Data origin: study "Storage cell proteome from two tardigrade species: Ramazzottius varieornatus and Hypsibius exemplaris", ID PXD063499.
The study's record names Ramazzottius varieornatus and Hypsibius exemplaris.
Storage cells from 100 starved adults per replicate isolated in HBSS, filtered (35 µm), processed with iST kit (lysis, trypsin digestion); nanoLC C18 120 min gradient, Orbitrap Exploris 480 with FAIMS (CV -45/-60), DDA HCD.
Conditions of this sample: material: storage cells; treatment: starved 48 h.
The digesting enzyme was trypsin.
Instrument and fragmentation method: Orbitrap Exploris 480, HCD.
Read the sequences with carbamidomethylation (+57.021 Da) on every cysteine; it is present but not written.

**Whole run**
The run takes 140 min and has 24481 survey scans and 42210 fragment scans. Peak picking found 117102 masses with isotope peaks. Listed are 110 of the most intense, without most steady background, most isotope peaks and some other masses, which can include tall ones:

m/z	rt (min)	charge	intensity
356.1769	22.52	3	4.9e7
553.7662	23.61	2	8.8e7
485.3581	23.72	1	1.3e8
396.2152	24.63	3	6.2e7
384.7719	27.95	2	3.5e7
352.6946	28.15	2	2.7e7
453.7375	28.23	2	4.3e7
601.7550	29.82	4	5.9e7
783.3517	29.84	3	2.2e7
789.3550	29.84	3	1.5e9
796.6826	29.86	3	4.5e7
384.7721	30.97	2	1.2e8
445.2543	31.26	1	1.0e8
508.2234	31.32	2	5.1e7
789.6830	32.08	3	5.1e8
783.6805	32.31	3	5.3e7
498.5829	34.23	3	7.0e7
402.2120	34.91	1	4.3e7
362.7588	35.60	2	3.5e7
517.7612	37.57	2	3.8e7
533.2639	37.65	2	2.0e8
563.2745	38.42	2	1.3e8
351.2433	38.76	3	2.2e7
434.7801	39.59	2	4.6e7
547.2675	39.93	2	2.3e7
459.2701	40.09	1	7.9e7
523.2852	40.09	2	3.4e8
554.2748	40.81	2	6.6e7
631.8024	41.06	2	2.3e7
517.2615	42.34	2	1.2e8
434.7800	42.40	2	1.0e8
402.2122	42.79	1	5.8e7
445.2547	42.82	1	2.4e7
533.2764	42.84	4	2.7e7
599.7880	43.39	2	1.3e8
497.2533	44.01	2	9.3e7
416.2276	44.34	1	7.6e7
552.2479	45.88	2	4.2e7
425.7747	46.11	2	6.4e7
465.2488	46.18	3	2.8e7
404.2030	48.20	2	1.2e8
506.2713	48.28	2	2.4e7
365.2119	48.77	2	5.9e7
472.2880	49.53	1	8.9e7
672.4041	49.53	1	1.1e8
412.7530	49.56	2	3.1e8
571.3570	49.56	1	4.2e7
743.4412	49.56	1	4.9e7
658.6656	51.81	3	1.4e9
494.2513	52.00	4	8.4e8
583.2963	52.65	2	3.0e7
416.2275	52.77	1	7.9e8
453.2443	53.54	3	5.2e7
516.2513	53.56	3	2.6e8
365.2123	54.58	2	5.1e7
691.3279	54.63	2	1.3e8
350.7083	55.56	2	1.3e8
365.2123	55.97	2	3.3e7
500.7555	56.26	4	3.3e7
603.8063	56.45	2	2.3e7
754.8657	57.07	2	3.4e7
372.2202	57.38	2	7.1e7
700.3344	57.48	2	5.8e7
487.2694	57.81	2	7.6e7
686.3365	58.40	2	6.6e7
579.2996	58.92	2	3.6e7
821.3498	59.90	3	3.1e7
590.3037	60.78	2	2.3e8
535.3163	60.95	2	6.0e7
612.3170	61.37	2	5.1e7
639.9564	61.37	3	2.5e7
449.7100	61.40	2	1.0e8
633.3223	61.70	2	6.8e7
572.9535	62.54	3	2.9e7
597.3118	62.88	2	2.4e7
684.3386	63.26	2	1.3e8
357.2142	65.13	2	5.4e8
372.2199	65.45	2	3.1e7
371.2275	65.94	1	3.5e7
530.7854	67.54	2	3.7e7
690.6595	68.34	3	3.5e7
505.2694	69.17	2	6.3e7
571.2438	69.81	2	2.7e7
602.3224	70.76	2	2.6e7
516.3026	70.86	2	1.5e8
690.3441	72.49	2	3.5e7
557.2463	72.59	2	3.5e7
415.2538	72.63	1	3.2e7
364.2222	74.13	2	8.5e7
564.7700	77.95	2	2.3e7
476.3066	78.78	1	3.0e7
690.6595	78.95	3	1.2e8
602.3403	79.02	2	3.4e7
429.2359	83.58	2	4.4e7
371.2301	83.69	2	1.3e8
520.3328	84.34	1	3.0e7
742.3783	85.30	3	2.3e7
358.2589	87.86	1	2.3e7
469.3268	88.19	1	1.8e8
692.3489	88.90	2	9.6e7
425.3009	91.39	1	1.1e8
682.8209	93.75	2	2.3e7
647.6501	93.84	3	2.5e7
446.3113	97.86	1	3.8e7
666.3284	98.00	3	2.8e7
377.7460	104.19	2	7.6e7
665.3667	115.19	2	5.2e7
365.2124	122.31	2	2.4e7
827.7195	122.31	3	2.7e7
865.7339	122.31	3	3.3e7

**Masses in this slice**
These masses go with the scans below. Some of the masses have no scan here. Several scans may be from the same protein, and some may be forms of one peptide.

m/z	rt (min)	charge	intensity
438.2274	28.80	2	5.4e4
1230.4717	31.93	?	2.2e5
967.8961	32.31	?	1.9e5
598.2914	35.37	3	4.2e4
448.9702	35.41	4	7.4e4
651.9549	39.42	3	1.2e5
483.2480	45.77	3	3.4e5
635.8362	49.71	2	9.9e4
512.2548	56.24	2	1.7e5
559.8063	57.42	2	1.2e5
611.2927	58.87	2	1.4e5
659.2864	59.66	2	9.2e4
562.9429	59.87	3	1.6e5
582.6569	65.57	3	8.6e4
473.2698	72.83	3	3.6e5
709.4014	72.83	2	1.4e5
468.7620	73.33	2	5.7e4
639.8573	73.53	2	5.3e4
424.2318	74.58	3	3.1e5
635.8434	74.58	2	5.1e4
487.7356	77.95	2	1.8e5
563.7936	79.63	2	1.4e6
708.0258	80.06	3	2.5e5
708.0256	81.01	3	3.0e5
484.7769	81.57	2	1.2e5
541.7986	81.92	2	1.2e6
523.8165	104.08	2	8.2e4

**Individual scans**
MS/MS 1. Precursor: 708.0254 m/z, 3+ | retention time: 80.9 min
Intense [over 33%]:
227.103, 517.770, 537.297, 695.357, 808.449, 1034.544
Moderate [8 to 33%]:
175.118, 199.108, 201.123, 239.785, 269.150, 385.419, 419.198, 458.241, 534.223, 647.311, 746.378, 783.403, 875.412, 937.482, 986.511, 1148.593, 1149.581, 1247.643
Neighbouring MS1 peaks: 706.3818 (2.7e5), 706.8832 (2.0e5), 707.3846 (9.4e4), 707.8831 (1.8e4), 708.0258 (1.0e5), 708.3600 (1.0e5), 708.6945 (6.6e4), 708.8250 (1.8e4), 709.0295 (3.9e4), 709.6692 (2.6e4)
Marked peaks: y1 175.118, y4 537.297, y4++ 269.150, y6 695.357, y7 808.449, y8 937.482, y9 1034.544, y9++ 517.770, y10 1148.593, y11 1247.643, b2 201.123, b4 419.198, b5 534.223, b6 647.311, b7 746.378, b8 875.412, int. TP 199.108, int. PE 227.103
Interpretation: LSAM[Oxidation]DLVEVNPELGTPHQR (confidence 99%)
Source protein: Arginase (BV898_10677, A0A1W0WJ56)

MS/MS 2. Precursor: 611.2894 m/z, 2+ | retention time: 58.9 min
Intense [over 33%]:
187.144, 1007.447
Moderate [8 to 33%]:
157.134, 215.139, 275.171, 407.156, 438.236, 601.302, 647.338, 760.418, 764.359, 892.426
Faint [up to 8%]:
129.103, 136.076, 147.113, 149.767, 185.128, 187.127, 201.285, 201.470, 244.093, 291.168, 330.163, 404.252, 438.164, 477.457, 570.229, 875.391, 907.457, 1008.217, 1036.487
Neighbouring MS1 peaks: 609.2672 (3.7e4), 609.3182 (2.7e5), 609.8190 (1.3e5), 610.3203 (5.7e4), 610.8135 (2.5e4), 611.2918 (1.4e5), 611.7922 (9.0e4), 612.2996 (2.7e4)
Marked peaks: y1 147.113, y3 275.171, y4 438.236, y5 601.302, y6 764.359, y7 892.426, y8 1007.447, b2 215.139, b3 330.163, y1-H2O 129.103, y7-NH3 875.391, a2 187.144, int. DQ 244.093, int. DQY 407.156, imm. Y 136.076
Interpretation: TIDQYYYGAK (confidence 90%)
Source protein: Alpha-mannosidase (BV898_09373, A0A1W0WMU0)

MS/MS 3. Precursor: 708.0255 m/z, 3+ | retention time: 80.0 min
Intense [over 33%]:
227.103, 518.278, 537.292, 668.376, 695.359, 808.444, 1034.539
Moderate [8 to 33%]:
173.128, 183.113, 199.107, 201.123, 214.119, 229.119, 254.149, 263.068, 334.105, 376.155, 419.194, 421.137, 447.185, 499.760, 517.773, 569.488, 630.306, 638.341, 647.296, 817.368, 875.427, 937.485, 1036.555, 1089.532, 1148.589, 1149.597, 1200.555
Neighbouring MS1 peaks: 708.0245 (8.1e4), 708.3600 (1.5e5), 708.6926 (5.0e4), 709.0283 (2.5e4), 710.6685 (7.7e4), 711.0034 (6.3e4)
The same precursor as scan 1. The peaks in common include scan 1's b8, y4, y6, y7, y8, y9, y9++ and y10.
Marked peaks: y4 537.292, y5 638.341, y6 695.359, y7 808.444, y8 937.485, y9 1034.539, y9++ 517.773, y10 1148.589, b2 201.123, b4 419.194, b8 875.427, b2-H2O 183.113, b3-H2O 254.149, a2 173.128, int. TP 199.107, int. VN 214.119, int. PE 227.103, int. DL 229.119, int. M[Oxidation]D 263.068, int. AM[Oxidation]D 334.105, int. M[Oxidation]DL 376.155, int. SAM[Oxidation]D 421.137, y10 M+1 1149.597
Interpretation: LSAM[Oxidation]DLVEVNPELGTPHQR (confidence 99%)
Source protein: Arginase (BV898_10677, A0A1W0WJ56)

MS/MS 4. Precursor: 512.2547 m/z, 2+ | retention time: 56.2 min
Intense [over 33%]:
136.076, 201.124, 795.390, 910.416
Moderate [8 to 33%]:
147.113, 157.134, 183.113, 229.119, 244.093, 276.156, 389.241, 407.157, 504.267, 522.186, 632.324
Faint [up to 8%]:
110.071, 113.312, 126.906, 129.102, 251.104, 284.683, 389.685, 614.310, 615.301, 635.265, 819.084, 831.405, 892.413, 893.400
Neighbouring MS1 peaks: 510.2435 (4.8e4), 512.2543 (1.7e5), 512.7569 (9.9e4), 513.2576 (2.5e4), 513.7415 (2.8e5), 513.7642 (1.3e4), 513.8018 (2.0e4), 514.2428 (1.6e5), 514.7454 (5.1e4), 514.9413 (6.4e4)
Marked peaks: y1 147.113, y2 276.156, y3 389.241, y4 504.267, y5 632.324, y6 795.390, y7 910.416, b2 229.119, b5 635.265, y1-H2O 129.102, y5-H2O 614.310, y5-NH3 615.301, y6-NH3++ 389.685, y7-H2O 892.413, a2 201.124, int. QD 244.093, int. DYQ 407.157, int. DYQD 522.186, imm. Y 136.076
Interpretation: IDYQDIEK (confidence 99%)
Source protein: Alpha-mannosidase (BV898_09373, A0A1W0WMU0)

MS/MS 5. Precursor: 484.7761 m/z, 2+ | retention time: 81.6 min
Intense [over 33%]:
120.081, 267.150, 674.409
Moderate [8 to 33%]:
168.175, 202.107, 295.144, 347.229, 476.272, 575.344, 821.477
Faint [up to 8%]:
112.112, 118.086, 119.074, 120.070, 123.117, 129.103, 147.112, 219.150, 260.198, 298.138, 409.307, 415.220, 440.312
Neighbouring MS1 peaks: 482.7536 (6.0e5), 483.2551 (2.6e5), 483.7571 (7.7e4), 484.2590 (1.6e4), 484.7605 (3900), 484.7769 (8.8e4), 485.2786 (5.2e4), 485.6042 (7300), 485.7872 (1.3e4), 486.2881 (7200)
Marked peaks: y1 147.112, y2 260.198, y3 347.229, y4 476.272, y5 575.344, y6 674.409, y7 821.477, b2 295.144, y1-H2O 129.103, a2 267.150, int. VVES 415.220, imm. F 120.081
Interpretation: FFVVESLK (confidence 99%)
Source protein: Citrate transport protein (BV898_01024, A0A1W0XCY2)

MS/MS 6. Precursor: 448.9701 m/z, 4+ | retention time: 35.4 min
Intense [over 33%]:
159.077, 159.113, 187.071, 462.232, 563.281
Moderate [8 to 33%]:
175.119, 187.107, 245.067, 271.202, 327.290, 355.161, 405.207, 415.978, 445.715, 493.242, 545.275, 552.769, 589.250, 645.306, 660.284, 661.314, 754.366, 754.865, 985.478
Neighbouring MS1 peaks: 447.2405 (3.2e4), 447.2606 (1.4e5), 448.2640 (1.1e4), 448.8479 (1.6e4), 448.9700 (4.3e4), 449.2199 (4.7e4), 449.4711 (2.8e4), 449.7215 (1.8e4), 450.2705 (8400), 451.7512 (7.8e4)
Marked peaks: y1 175.119, y3 405.207, y4 462.232, y5 563.281, y9 985.478, y9++ 493.242, y12++ 661.314, y14++ 754.366, b2 187.071, y5-H2O 545.275, y10-H2O++ 552.769, b4-H2O 355.161, a2 159.077, int. VS-CO 159.113, int. VS 187.107, y14++ M+1 754.865
Interpretation: DAVSVAQHHDAVTGTER (confidence 99%)
Source protein: Alpha-mannosidase (BV898_09373, A0A1W0WMU0)

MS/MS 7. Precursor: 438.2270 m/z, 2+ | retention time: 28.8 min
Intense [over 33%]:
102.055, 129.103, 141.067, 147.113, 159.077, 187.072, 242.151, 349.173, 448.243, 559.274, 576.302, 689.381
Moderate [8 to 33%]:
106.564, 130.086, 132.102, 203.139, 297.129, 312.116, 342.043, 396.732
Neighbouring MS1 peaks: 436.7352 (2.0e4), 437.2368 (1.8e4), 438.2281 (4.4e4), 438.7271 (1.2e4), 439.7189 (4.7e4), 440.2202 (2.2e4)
Marked peaks: y1 147.113, y3 349.173, y4 448.243, y5 576.302, y6 689.381, b2 187.072, y1-H2O 129.103, y1-NH3 130.086, y5-NH3 559.274, a2 159.077, int. LQ 242.151, imm. E 102.055
Interpretation: GELQVSDK (confidence 99%)
Source protein: Ribosome maturation protein SBDS (RvY_15763-1, A0A1D1W0M9, Ramazzottius varieornatus)

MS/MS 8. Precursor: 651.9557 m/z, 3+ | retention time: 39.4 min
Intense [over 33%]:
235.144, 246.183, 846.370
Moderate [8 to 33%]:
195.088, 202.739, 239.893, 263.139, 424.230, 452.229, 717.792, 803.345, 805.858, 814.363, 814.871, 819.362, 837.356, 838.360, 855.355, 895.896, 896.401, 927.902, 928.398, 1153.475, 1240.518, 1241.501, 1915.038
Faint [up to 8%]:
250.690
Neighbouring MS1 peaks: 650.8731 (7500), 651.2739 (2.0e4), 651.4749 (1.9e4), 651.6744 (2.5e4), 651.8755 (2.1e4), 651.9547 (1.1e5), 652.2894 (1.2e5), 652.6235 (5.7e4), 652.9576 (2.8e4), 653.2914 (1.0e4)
Marked peaks: y2 246.183, y7 837.356, y10 1153.475, y11 1240.518, y13++ 717.792, y16++ 846.370, y17++ 927.902, b2 263.139, y7-H2O 819.362, y16-CH4SO++ 814.363, y17-CH4SO++ 895.896, a2 235.144, int. GH 195.088, y16-CH4SO++ M+1 814.871, y7 M+1 838.360, y17-CH4SO++ M+1 896.401, y17++ M+1 928.398
Interpretation: VYSGLGHSSNDEEM[Oxidation]ADVK (confidence 90%)
Source protein: palmitoyl-protein hydrolase (BV898_12267, A0A1W0WE82)

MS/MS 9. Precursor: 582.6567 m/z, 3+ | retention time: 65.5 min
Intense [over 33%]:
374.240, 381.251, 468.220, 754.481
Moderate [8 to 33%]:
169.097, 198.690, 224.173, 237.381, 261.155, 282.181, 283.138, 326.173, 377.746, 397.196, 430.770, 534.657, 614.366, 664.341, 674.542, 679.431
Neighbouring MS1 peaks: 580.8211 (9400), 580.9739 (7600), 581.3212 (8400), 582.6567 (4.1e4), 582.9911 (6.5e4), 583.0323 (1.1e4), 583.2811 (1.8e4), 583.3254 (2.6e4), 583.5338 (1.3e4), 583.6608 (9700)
Marked peaks: y2 261.155, y3 374.240, y7 754.481, y7++ 377.746, b5 468.220, b7 664.341, int. PA 169.097, int. PAI 282.181, int. PVE 326.173, int. PAIV 381.251
Interpretation: QNGPAPVEAQPAIVINK (confidence 90%)
Source protein: Glucose-6-phosphate (BV898_06108, A0A1W0WXB9)

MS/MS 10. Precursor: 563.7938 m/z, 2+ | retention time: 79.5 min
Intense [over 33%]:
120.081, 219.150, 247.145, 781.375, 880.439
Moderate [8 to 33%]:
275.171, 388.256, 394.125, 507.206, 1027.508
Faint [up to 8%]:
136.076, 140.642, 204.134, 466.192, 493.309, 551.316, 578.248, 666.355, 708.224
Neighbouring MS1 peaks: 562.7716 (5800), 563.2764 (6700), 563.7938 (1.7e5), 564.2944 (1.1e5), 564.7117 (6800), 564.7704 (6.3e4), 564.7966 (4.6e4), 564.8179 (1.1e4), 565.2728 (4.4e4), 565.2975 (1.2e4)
Marked peaks: y2 204.134, y3 275.171, y4 388.256, y5 551.316, y6 666.355, y7 781.375, y8 880.439, y9 1027.508, b2 247.145, a2 219.150, int. DDY 394.125, int. DDYL 507.206, imm. F 120.081, imm. Y 136.076
Interpretation: VFVDDYLAGK (confidence 99%)
Source protein: Protein disulfide-isomerase (RvY_09797-1, A0A1D1VIF5, Ramazzottius varieornatus)

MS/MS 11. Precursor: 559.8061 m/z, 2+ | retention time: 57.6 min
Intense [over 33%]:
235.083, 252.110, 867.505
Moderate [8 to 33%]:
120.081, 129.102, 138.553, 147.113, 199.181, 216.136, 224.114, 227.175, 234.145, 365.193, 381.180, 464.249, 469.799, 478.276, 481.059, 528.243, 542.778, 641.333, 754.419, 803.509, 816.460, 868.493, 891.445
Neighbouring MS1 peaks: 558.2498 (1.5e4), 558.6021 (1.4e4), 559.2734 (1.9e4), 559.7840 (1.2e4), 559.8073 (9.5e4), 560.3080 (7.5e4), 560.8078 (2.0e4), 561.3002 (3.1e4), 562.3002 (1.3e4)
Marked peaks: y1 147.113, y2 234.145, y3 381.180, y4 528.243, y5 641.333, y6 754.419, y7 867.505, b2 252.110, b3 365.193, b4 478.276, y1-H2O 129.102, y2-H2O 216.136, y4-CH4SO 464.249, b2-NH3 235.083, a2 224.114, int. LL-CO 199.181, int. LL 227.175, imm. F 120.081
Interpretation: NHLLIFM[Oxidation]SK (confidence 99%)
Source protein: Protein disulfide-isomerase (RvY_09797-1, A0A1D1VIF5, Ramazzottius varieornatus)

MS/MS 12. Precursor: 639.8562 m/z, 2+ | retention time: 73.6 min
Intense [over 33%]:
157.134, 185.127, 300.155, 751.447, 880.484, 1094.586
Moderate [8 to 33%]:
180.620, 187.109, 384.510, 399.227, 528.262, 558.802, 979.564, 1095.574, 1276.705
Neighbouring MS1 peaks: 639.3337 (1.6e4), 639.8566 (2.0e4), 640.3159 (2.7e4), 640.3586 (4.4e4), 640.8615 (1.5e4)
Marked peaks: y6 751.447, y8 979.564, y9 1094.586, b2 185.127, b3 300.155, b5 528.262, a2 157.134
Interpretation: LADLDSFTRLK (confidence 80%)
Source protein: Protein kinase domain-containing protein (BV898_15786, A0A9X6NIE4), if the peptide is right

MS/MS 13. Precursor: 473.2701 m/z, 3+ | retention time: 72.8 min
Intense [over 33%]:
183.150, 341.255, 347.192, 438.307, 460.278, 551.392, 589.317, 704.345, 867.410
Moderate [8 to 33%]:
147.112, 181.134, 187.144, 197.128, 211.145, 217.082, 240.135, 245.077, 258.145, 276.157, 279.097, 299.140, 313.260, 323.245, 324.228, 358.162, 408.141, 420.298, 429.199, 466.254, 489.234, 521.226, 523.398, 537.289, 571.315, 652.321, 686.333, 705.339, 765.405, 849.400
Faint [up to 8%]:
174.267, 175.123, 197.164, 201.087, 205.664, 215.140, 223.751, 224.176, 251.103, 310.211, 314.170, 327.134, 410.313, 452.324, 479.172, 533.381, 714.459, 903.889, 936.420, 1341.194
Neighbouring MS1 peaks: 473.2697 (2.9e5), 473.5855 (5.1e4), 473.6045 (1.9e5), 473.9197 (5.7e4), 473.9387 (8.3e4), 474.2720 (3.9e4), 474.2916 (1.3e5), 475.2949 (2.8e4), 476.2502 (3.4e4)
Marked peaks: y1 147.112, y2 276.157, y3 347.192, y4 460.278, y5 589.317, y6 704.345, y7 867.410, b3 341.255, b4 438.307, b5 551.392, b6 714.459, y2-H2O 258.145, y5-H2O 571.315, y6-H2O 686.333, y7-H2O 849.400, b2-H2O 224.176, b3-H2O 323.245, b3-NH3 324.228, b4-H2O 420.298, b4-NH3++ 211.145, b5-H2O 533.381, a3 313.260, a4 410.313, a5 523.398, int. VP 197.128, int. AE 201.087, int. DE-CO 217.082, int. DE 245.077, int. YD-CO 251.103, int. YD 279.097, int. LVP 310.211, int. ELA 314.170, int. DEL 358.162, int. YDE 408.141, int. DELA 429.199, int. PIYD 489.234, int. IYDE 521.226
Interpretation: KLVPIYDELAEK (confidence 99%)
Source protein: Protein disulfide-isomerase (RvY_09797-1, A0A1D1VIF5, Ramazzottius varieornatus)

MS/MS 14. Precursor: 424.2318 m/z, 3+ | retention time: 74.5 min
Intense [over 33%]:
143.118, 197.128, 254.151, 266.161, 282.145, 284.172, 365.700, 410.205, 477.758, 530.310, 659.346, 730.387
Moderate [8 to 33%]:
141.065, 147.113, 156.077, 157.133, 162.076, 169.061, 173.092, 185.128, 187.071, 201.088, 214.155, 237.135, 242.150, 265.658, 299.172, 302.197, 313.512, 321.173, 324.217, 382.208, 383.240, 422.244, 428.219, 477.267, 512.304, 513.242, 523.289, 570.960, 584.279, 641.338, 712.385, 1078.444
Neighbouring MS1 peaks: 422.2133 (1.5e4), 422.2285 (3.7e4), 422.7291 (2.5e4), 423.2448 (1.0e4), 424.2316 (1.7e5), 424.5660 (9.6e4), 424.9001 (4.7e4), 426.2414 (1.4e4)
Marked peaks: y1 147.113, y2 284.172, y3 383.240, y4 530.310, y4++ 265.658, y5 659.346, y6 730.387, y6++ 365.700, y7++ 422.244, b2 187.071, b4 428.219, y2-H2O 266.161, y5-H2O 641.338, y5-H2O++ 321.173, y6-H2O 712.385, y8-H2O++ 477.267, y8-NH3++ 477.758, b2-H2O 169.061, b3-H2O 282.145, b4-H2O 410.205, b5-H2O 523.289, int. IA-CO 157.133, int. AE-CO 173.092, int. IA 185.128, int. AE 201.088, int. LQ-CO 214.155, int. VH 237.135, int. LQ 242.150, int. GLQ 299.172, int. EFVH 513.242
Interpretation: EGLQIAEFVHK (confidence 99%)
Source protein: Arginase (BV898_10677, A0A1W0WJ56)

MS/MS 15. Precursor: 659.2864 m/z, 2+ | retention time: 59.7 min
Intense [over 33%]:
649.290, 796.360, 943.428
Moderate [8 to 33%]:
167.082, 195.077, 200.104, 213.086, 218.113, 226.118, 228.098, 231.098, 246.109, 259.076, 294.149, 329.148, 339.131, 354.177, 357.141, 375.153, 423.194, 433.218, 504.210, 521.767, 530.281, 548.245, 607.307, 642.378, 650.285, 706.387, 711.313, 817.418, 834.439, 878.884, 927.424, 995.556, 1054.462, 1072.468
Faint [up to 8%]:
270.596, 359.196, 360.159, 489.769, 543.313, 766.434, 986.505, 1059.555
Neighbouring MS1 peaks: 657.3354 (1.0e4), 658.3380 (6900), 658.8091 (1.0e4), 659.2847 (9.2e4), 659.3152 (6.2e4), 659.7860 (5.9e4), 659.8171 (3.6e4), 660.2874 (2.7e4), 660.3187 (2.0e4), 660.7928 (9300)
Marked peaks: y4 433.218, y5 548.245, y6 649.290, y7 796.360, y8 943.428, y9 1072.468, b3 246.109, b4 375.153, y9-H2O 1054.462, b3-H2O 228.098, b4-H2O 357.141, b5-H2O 504.210, a3 218.113, parent-H2O++ 650.285, int. TE-H2O 213.086, int. TE 231.098
Interpretation: SGTEFFTDSNGR (confidence 90%)
Source protein: Alpha-mannosidase (BV898_09373, A0A1W0WMU0)

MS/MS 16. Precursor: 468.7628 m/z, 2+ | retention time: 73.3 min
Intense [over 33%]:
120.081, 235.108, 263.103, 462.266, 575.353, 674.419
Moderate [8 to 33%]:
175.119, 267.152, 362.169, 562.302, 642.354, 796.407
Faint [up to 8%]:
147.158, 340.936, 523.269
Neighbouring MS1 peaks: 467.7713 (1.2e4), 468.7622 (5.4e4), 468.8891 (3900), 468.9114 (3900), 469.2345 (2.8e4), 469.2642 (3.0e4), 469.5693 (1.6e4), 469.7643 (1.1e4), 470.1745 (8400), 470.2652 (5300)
Marked peaks: y1 175.119, y4 462.266, y5 575.353, y6 674.419, b2 263.103, b3 362.169, a2 235.108, imm. F 120.081
Interpretation: DFVITSVR (confidence 99%)
Source protein: Alpha-mannosidase (BV898_09373, A0A1W0WMU0)

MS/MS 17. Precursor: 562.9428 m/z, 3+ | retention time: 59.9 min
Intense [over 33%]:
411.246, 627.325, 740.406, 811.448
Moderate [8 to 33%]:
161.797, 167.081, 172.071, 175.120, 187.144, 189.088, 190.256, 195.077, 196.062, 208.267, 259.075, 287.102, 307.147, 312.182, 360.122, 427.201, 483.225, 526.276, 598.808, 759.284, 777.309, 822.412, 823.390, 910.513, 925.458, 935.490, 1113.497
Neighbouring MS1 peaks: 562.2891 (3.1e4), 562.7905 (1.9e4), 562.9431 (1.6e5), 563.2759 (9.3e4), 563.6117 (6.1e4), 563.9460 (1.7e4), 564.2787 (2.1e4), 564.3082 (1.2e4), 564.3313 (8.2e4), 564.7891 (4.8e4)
Marked peaks: y1 175.120, y2 312.182, y3 411.246, y4 526.276, y5 627.325, y6 740.406, y7 811.448, y8 910.513, y11++ 598.808, b7 777.309, b2-H2O 259.075, b3-H2O 360.122, int. GN 172.071, int. DGN 287.102
Interpretation: EM[Oxidation]TLDGNVALTDVHR (confidence 99%)
Source protein: Alpha-mannosidase (BV898_09373, A0A1W0WMU0)

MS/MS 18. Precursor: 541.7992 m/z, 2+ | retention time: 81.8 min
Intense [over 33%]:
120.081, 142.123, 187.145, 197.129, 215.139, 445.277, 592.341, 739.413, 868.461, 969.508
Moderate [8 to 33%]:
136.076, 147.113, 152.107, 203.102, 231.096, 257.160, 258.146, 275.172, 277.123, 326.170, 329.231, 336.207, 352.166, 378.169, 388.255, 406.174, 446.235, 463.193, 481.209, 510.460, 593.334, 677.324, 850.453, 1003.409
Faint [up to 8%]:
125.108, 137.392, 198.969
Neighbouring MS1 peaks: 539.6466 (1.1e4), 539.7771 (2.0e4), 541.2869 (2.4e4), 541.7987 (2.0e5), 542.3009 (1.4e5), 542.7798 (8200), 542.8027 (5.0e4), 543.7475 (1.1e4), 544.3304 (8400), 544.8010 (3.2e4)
Marked peaks: y1 147.113, y2 275.172, y3 388.255, y4 445.277, y5 592.341, y6 739.413, y7 868.461, y8 969.508, b2 215.139, y2-H2O 257.160, y2-NH3 258.146, y7-H2O 850.453, b2-H2O 197.129, b3-H2O 326.170, b6-H2O 677.324, a2 187.145, int. TE-CO 203.102, int. TE 231.096, int. FFG 352.166, int. EFFG 481.209, imm. F 120.081
Interpretation: ITEFFGLQK (confidence 99%)
Source protein: Protein disulfide-isomerase (RvY_09797-1, A0A1D1VIF5, Ramazzottius varieornatus)

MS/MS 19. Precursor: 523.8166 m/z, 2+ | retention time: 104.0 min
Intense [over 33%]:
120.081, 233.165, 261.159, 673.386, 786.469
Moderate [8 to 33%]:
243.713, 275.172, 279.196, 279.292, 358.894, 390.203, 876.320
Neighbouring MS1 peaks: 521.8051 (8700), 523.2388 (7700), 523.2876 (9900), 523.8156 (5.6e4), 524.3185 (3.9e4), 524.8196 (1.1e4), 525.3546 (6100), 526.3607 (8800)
Marked peaks: b2 261.159, b6 673.386, b7 786.469, a2 233.165, imm. F 120.081
Interpretation: IFLGELINK (confidence 75%)
Source protein: Tc1-like transposase DDE domain-containing protein (BV898_04015, A0A1W0X409), if the peptide is right

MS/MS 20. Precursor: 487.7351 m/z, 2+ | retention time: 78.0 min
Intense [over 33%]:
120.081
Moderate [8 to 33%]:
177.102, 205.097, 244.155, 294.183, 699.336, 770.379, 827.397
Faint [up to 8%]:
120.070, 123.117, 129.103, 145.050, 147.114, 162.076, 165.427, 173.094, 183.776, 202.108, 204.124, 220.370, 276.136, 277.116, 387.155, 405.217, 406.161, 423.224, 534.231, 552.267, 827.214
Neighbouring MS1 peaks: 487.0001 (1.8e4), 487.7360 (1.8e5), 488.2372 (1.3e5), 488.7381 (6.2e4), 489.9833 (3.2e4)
Marked peaks: y1 147.114, y2 294.183, y3 423.224, y4 552.267, y5 699.336, y6 770.379, y7 827.397, b2 205.097, b3 276.136, y1-H2O 129.103, y3-H2O 405.217, b5-H2O 534.231, a2 177.102, int. FEE 406.161, imm. F 120.081
Interpretation: FGAFEEFK (confidence 99%)
Source protein: Citrate transport protein (BV898_01024, A0A1W0XCY2)

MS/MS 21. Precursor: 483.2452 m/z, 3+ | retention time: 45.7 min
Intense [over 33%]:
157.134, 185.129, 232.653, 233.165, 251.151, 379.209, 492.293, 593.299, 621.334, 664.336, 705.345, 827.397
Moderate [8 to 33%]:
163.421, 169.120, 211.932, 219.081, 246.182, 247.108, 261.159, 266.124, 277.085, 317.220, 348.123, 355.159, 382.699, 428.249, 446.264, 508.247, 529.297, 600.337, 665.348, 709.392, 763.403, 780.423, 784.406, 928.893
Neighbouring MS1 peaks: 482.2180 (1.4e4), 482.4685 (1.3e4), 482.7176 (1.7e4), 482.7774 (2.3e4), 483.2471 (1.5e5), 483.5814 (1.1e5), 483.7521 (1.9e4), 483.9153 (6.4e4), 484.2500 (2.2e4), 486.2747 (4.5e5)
Marked peaks: y2 246.182, y3 317.220, y4 446.264, y5 593.299, y6 664.336, y7 827.397, b2 251.151, b3 379.209, b4 492.293, b5 621.334, b6 784.406, y4-H2O 428.249, y5-CH4SO 529.297, y6-CH4SO 600.337, y7-CH4SO 763.403, int. AM[Oxidation] 219.081, int. HQ 266.124, int. M[Oxidation]E 277.085, int. AM[Oxidation]E 348.123
Interpretation: IHQIEYAM[Oxidation]EAVK (confidence 75%); LHQIEYAM[Oxidation]EAVK (confidence 25%)

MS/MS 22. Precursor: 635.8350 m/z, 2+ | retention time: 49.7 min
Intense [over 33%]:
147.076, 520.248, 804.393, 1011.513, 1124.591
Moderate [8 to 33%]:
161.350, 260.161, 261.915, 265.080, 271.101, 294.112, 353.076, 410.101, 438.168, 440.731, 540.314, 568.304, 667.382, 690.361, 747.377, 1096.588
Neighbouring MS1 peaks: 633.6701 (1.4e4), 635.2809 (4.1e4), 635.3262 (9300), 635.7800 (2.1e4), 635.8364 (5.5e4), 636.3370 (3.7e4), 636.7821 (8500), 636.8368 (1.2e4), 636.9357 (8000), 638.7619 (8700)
Marked peaks: none
Interpretation: unassigned

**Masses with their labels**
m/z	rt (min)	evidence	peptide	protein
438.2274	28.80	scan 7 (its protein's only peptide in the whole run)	GELQVSDK	Ribosome maturation protein SBDS (A0A1D1W0M9) (rests on one peptide)
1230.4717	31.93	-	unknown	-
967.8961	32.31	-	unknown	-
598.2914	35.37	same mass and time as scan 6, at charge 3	DAVSVAQHHDAVTGTER	Alpha-mannosidase (A0A1W0WMU0)
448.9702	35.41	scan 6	DAVSVAQHHDAVTGTER	Alpha-mannosidase (A0A1W0WMU0)
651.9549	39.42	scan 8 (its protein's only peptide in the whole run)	VYSGLGHSSNDEEM[Oxidation]ADVK	palmitoyl-protein hydrolase (A0A1W0WE82) (rests on one peptide)
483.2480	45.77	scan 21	IHQIEYAM[Oxidation]EAVK (I or L uncertain)	-
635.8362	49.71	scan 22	unknown	-
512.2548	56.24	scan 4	IDYQDIEK	Alpha-mannosidase (A0A1W0WMU0)
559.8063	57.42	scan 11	NHLLIFM[Oxidation]SK	Protein disulfide-isomerase (A0A1D1VIF5)
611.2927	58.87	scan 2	TIDQYYYGAK	Alpha-mannosidase (A0A1W0WMU0)
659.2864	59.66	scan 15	SGTEFFTDSNGR	Alpha-mannosidase (A0A1W0WMU0)
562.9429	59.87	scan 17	EM[Oxidation]TLDGNVALTDVHR	Alpha-mannosidase (A0A1W0WMU0)
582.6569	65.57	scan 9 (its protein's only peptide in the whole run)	QNGPAPVEAQPAIVINK	Glucose-6-phosphate (A0A1W0WXB9) (rests on one peptide)
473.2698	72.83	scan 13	KLVPIYDELAEK	Protein disulfide-isomerase (A0A1D1VIF5)
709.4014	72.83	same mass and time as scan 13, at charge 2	KLVPIYDELAEK	Protein disulfide-isomerase (A0A1D1VIF5)
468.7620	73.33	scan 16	DFVITSVR	Alpha-mannosidase (A0A1W0WMU0)
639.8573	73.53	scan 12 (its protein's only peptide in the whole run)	LADLDSFTRLK (uncertain)	Protein kinase domain-containing protein (A0A9X6NIE4), if the peptide is right (rests on one peptide)
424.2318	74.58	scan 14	EGLQIAEFVHK	Arginase (A0A1W0WJ56)
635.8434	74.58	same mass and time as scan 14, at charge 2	EGLQIAEFVHK	Arginase (A0A1W0WJ56)
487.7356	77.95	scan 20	FGAFEEFK	Citrate transport protein (A0A1W0XCY2)
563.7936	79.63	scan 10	VFVDDYLAGK	Protein disulfide-isomerase (A0A1D1VIF5)
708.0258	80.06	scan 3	LSAM[Oxidation]DLVEVNPELGTPHQR	Arginase (A0A1W0WJ56)
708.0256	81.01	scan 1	LSAM[Oxidation]DLVEVNPELGTPHQR	Arginase (A0A1W0WJ56)
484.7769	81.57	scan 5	FFVVESLK	Citrate transport protein (A0A1W0XCY2)
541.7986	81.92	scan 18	ITEFFGLQK	Protein disulfide-isomerase (A0A1D1VIF5)
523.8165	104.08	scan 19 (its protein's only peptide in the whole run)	IFLGELINK (uncertain)	Tc1-like transposase DDE domain-containing protein (A0A1W0X409), if the peptide is right (rests on one peptide)

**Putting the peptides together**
- Scans 1, 3 and 14: 2 peptides of Arginase (BV898_10677, A0A1W0WJ56). These scans cover residues 279-289 and 293-311 of its 345 residues.
- Scans 2, 4, 6, 15, 16 and 17: 6 peptides of Alpha-mannosidase (BV898_09373, A0A1W0WMU0). These scans cover residues 66-75, 207-214, 419-435, 739-750 and 949-971 of its 1021 residues.
- Scans 5 and 20: 2 peptides of Citrate transport protein (BV898_01024, A0A1W0XCY2). These scans cover residues 130-137 and 227-234 of its 338 residues.
- Scans 10, 11, 13 and 18: 4 peptides of Protein disulfide-isomerase (RvY_09797-1, A0A1D1VIF5, Ramazzottius varieornatus). These scans cover residues 256-264, 302-310, 342-351 and 403-414 of its 507 residues.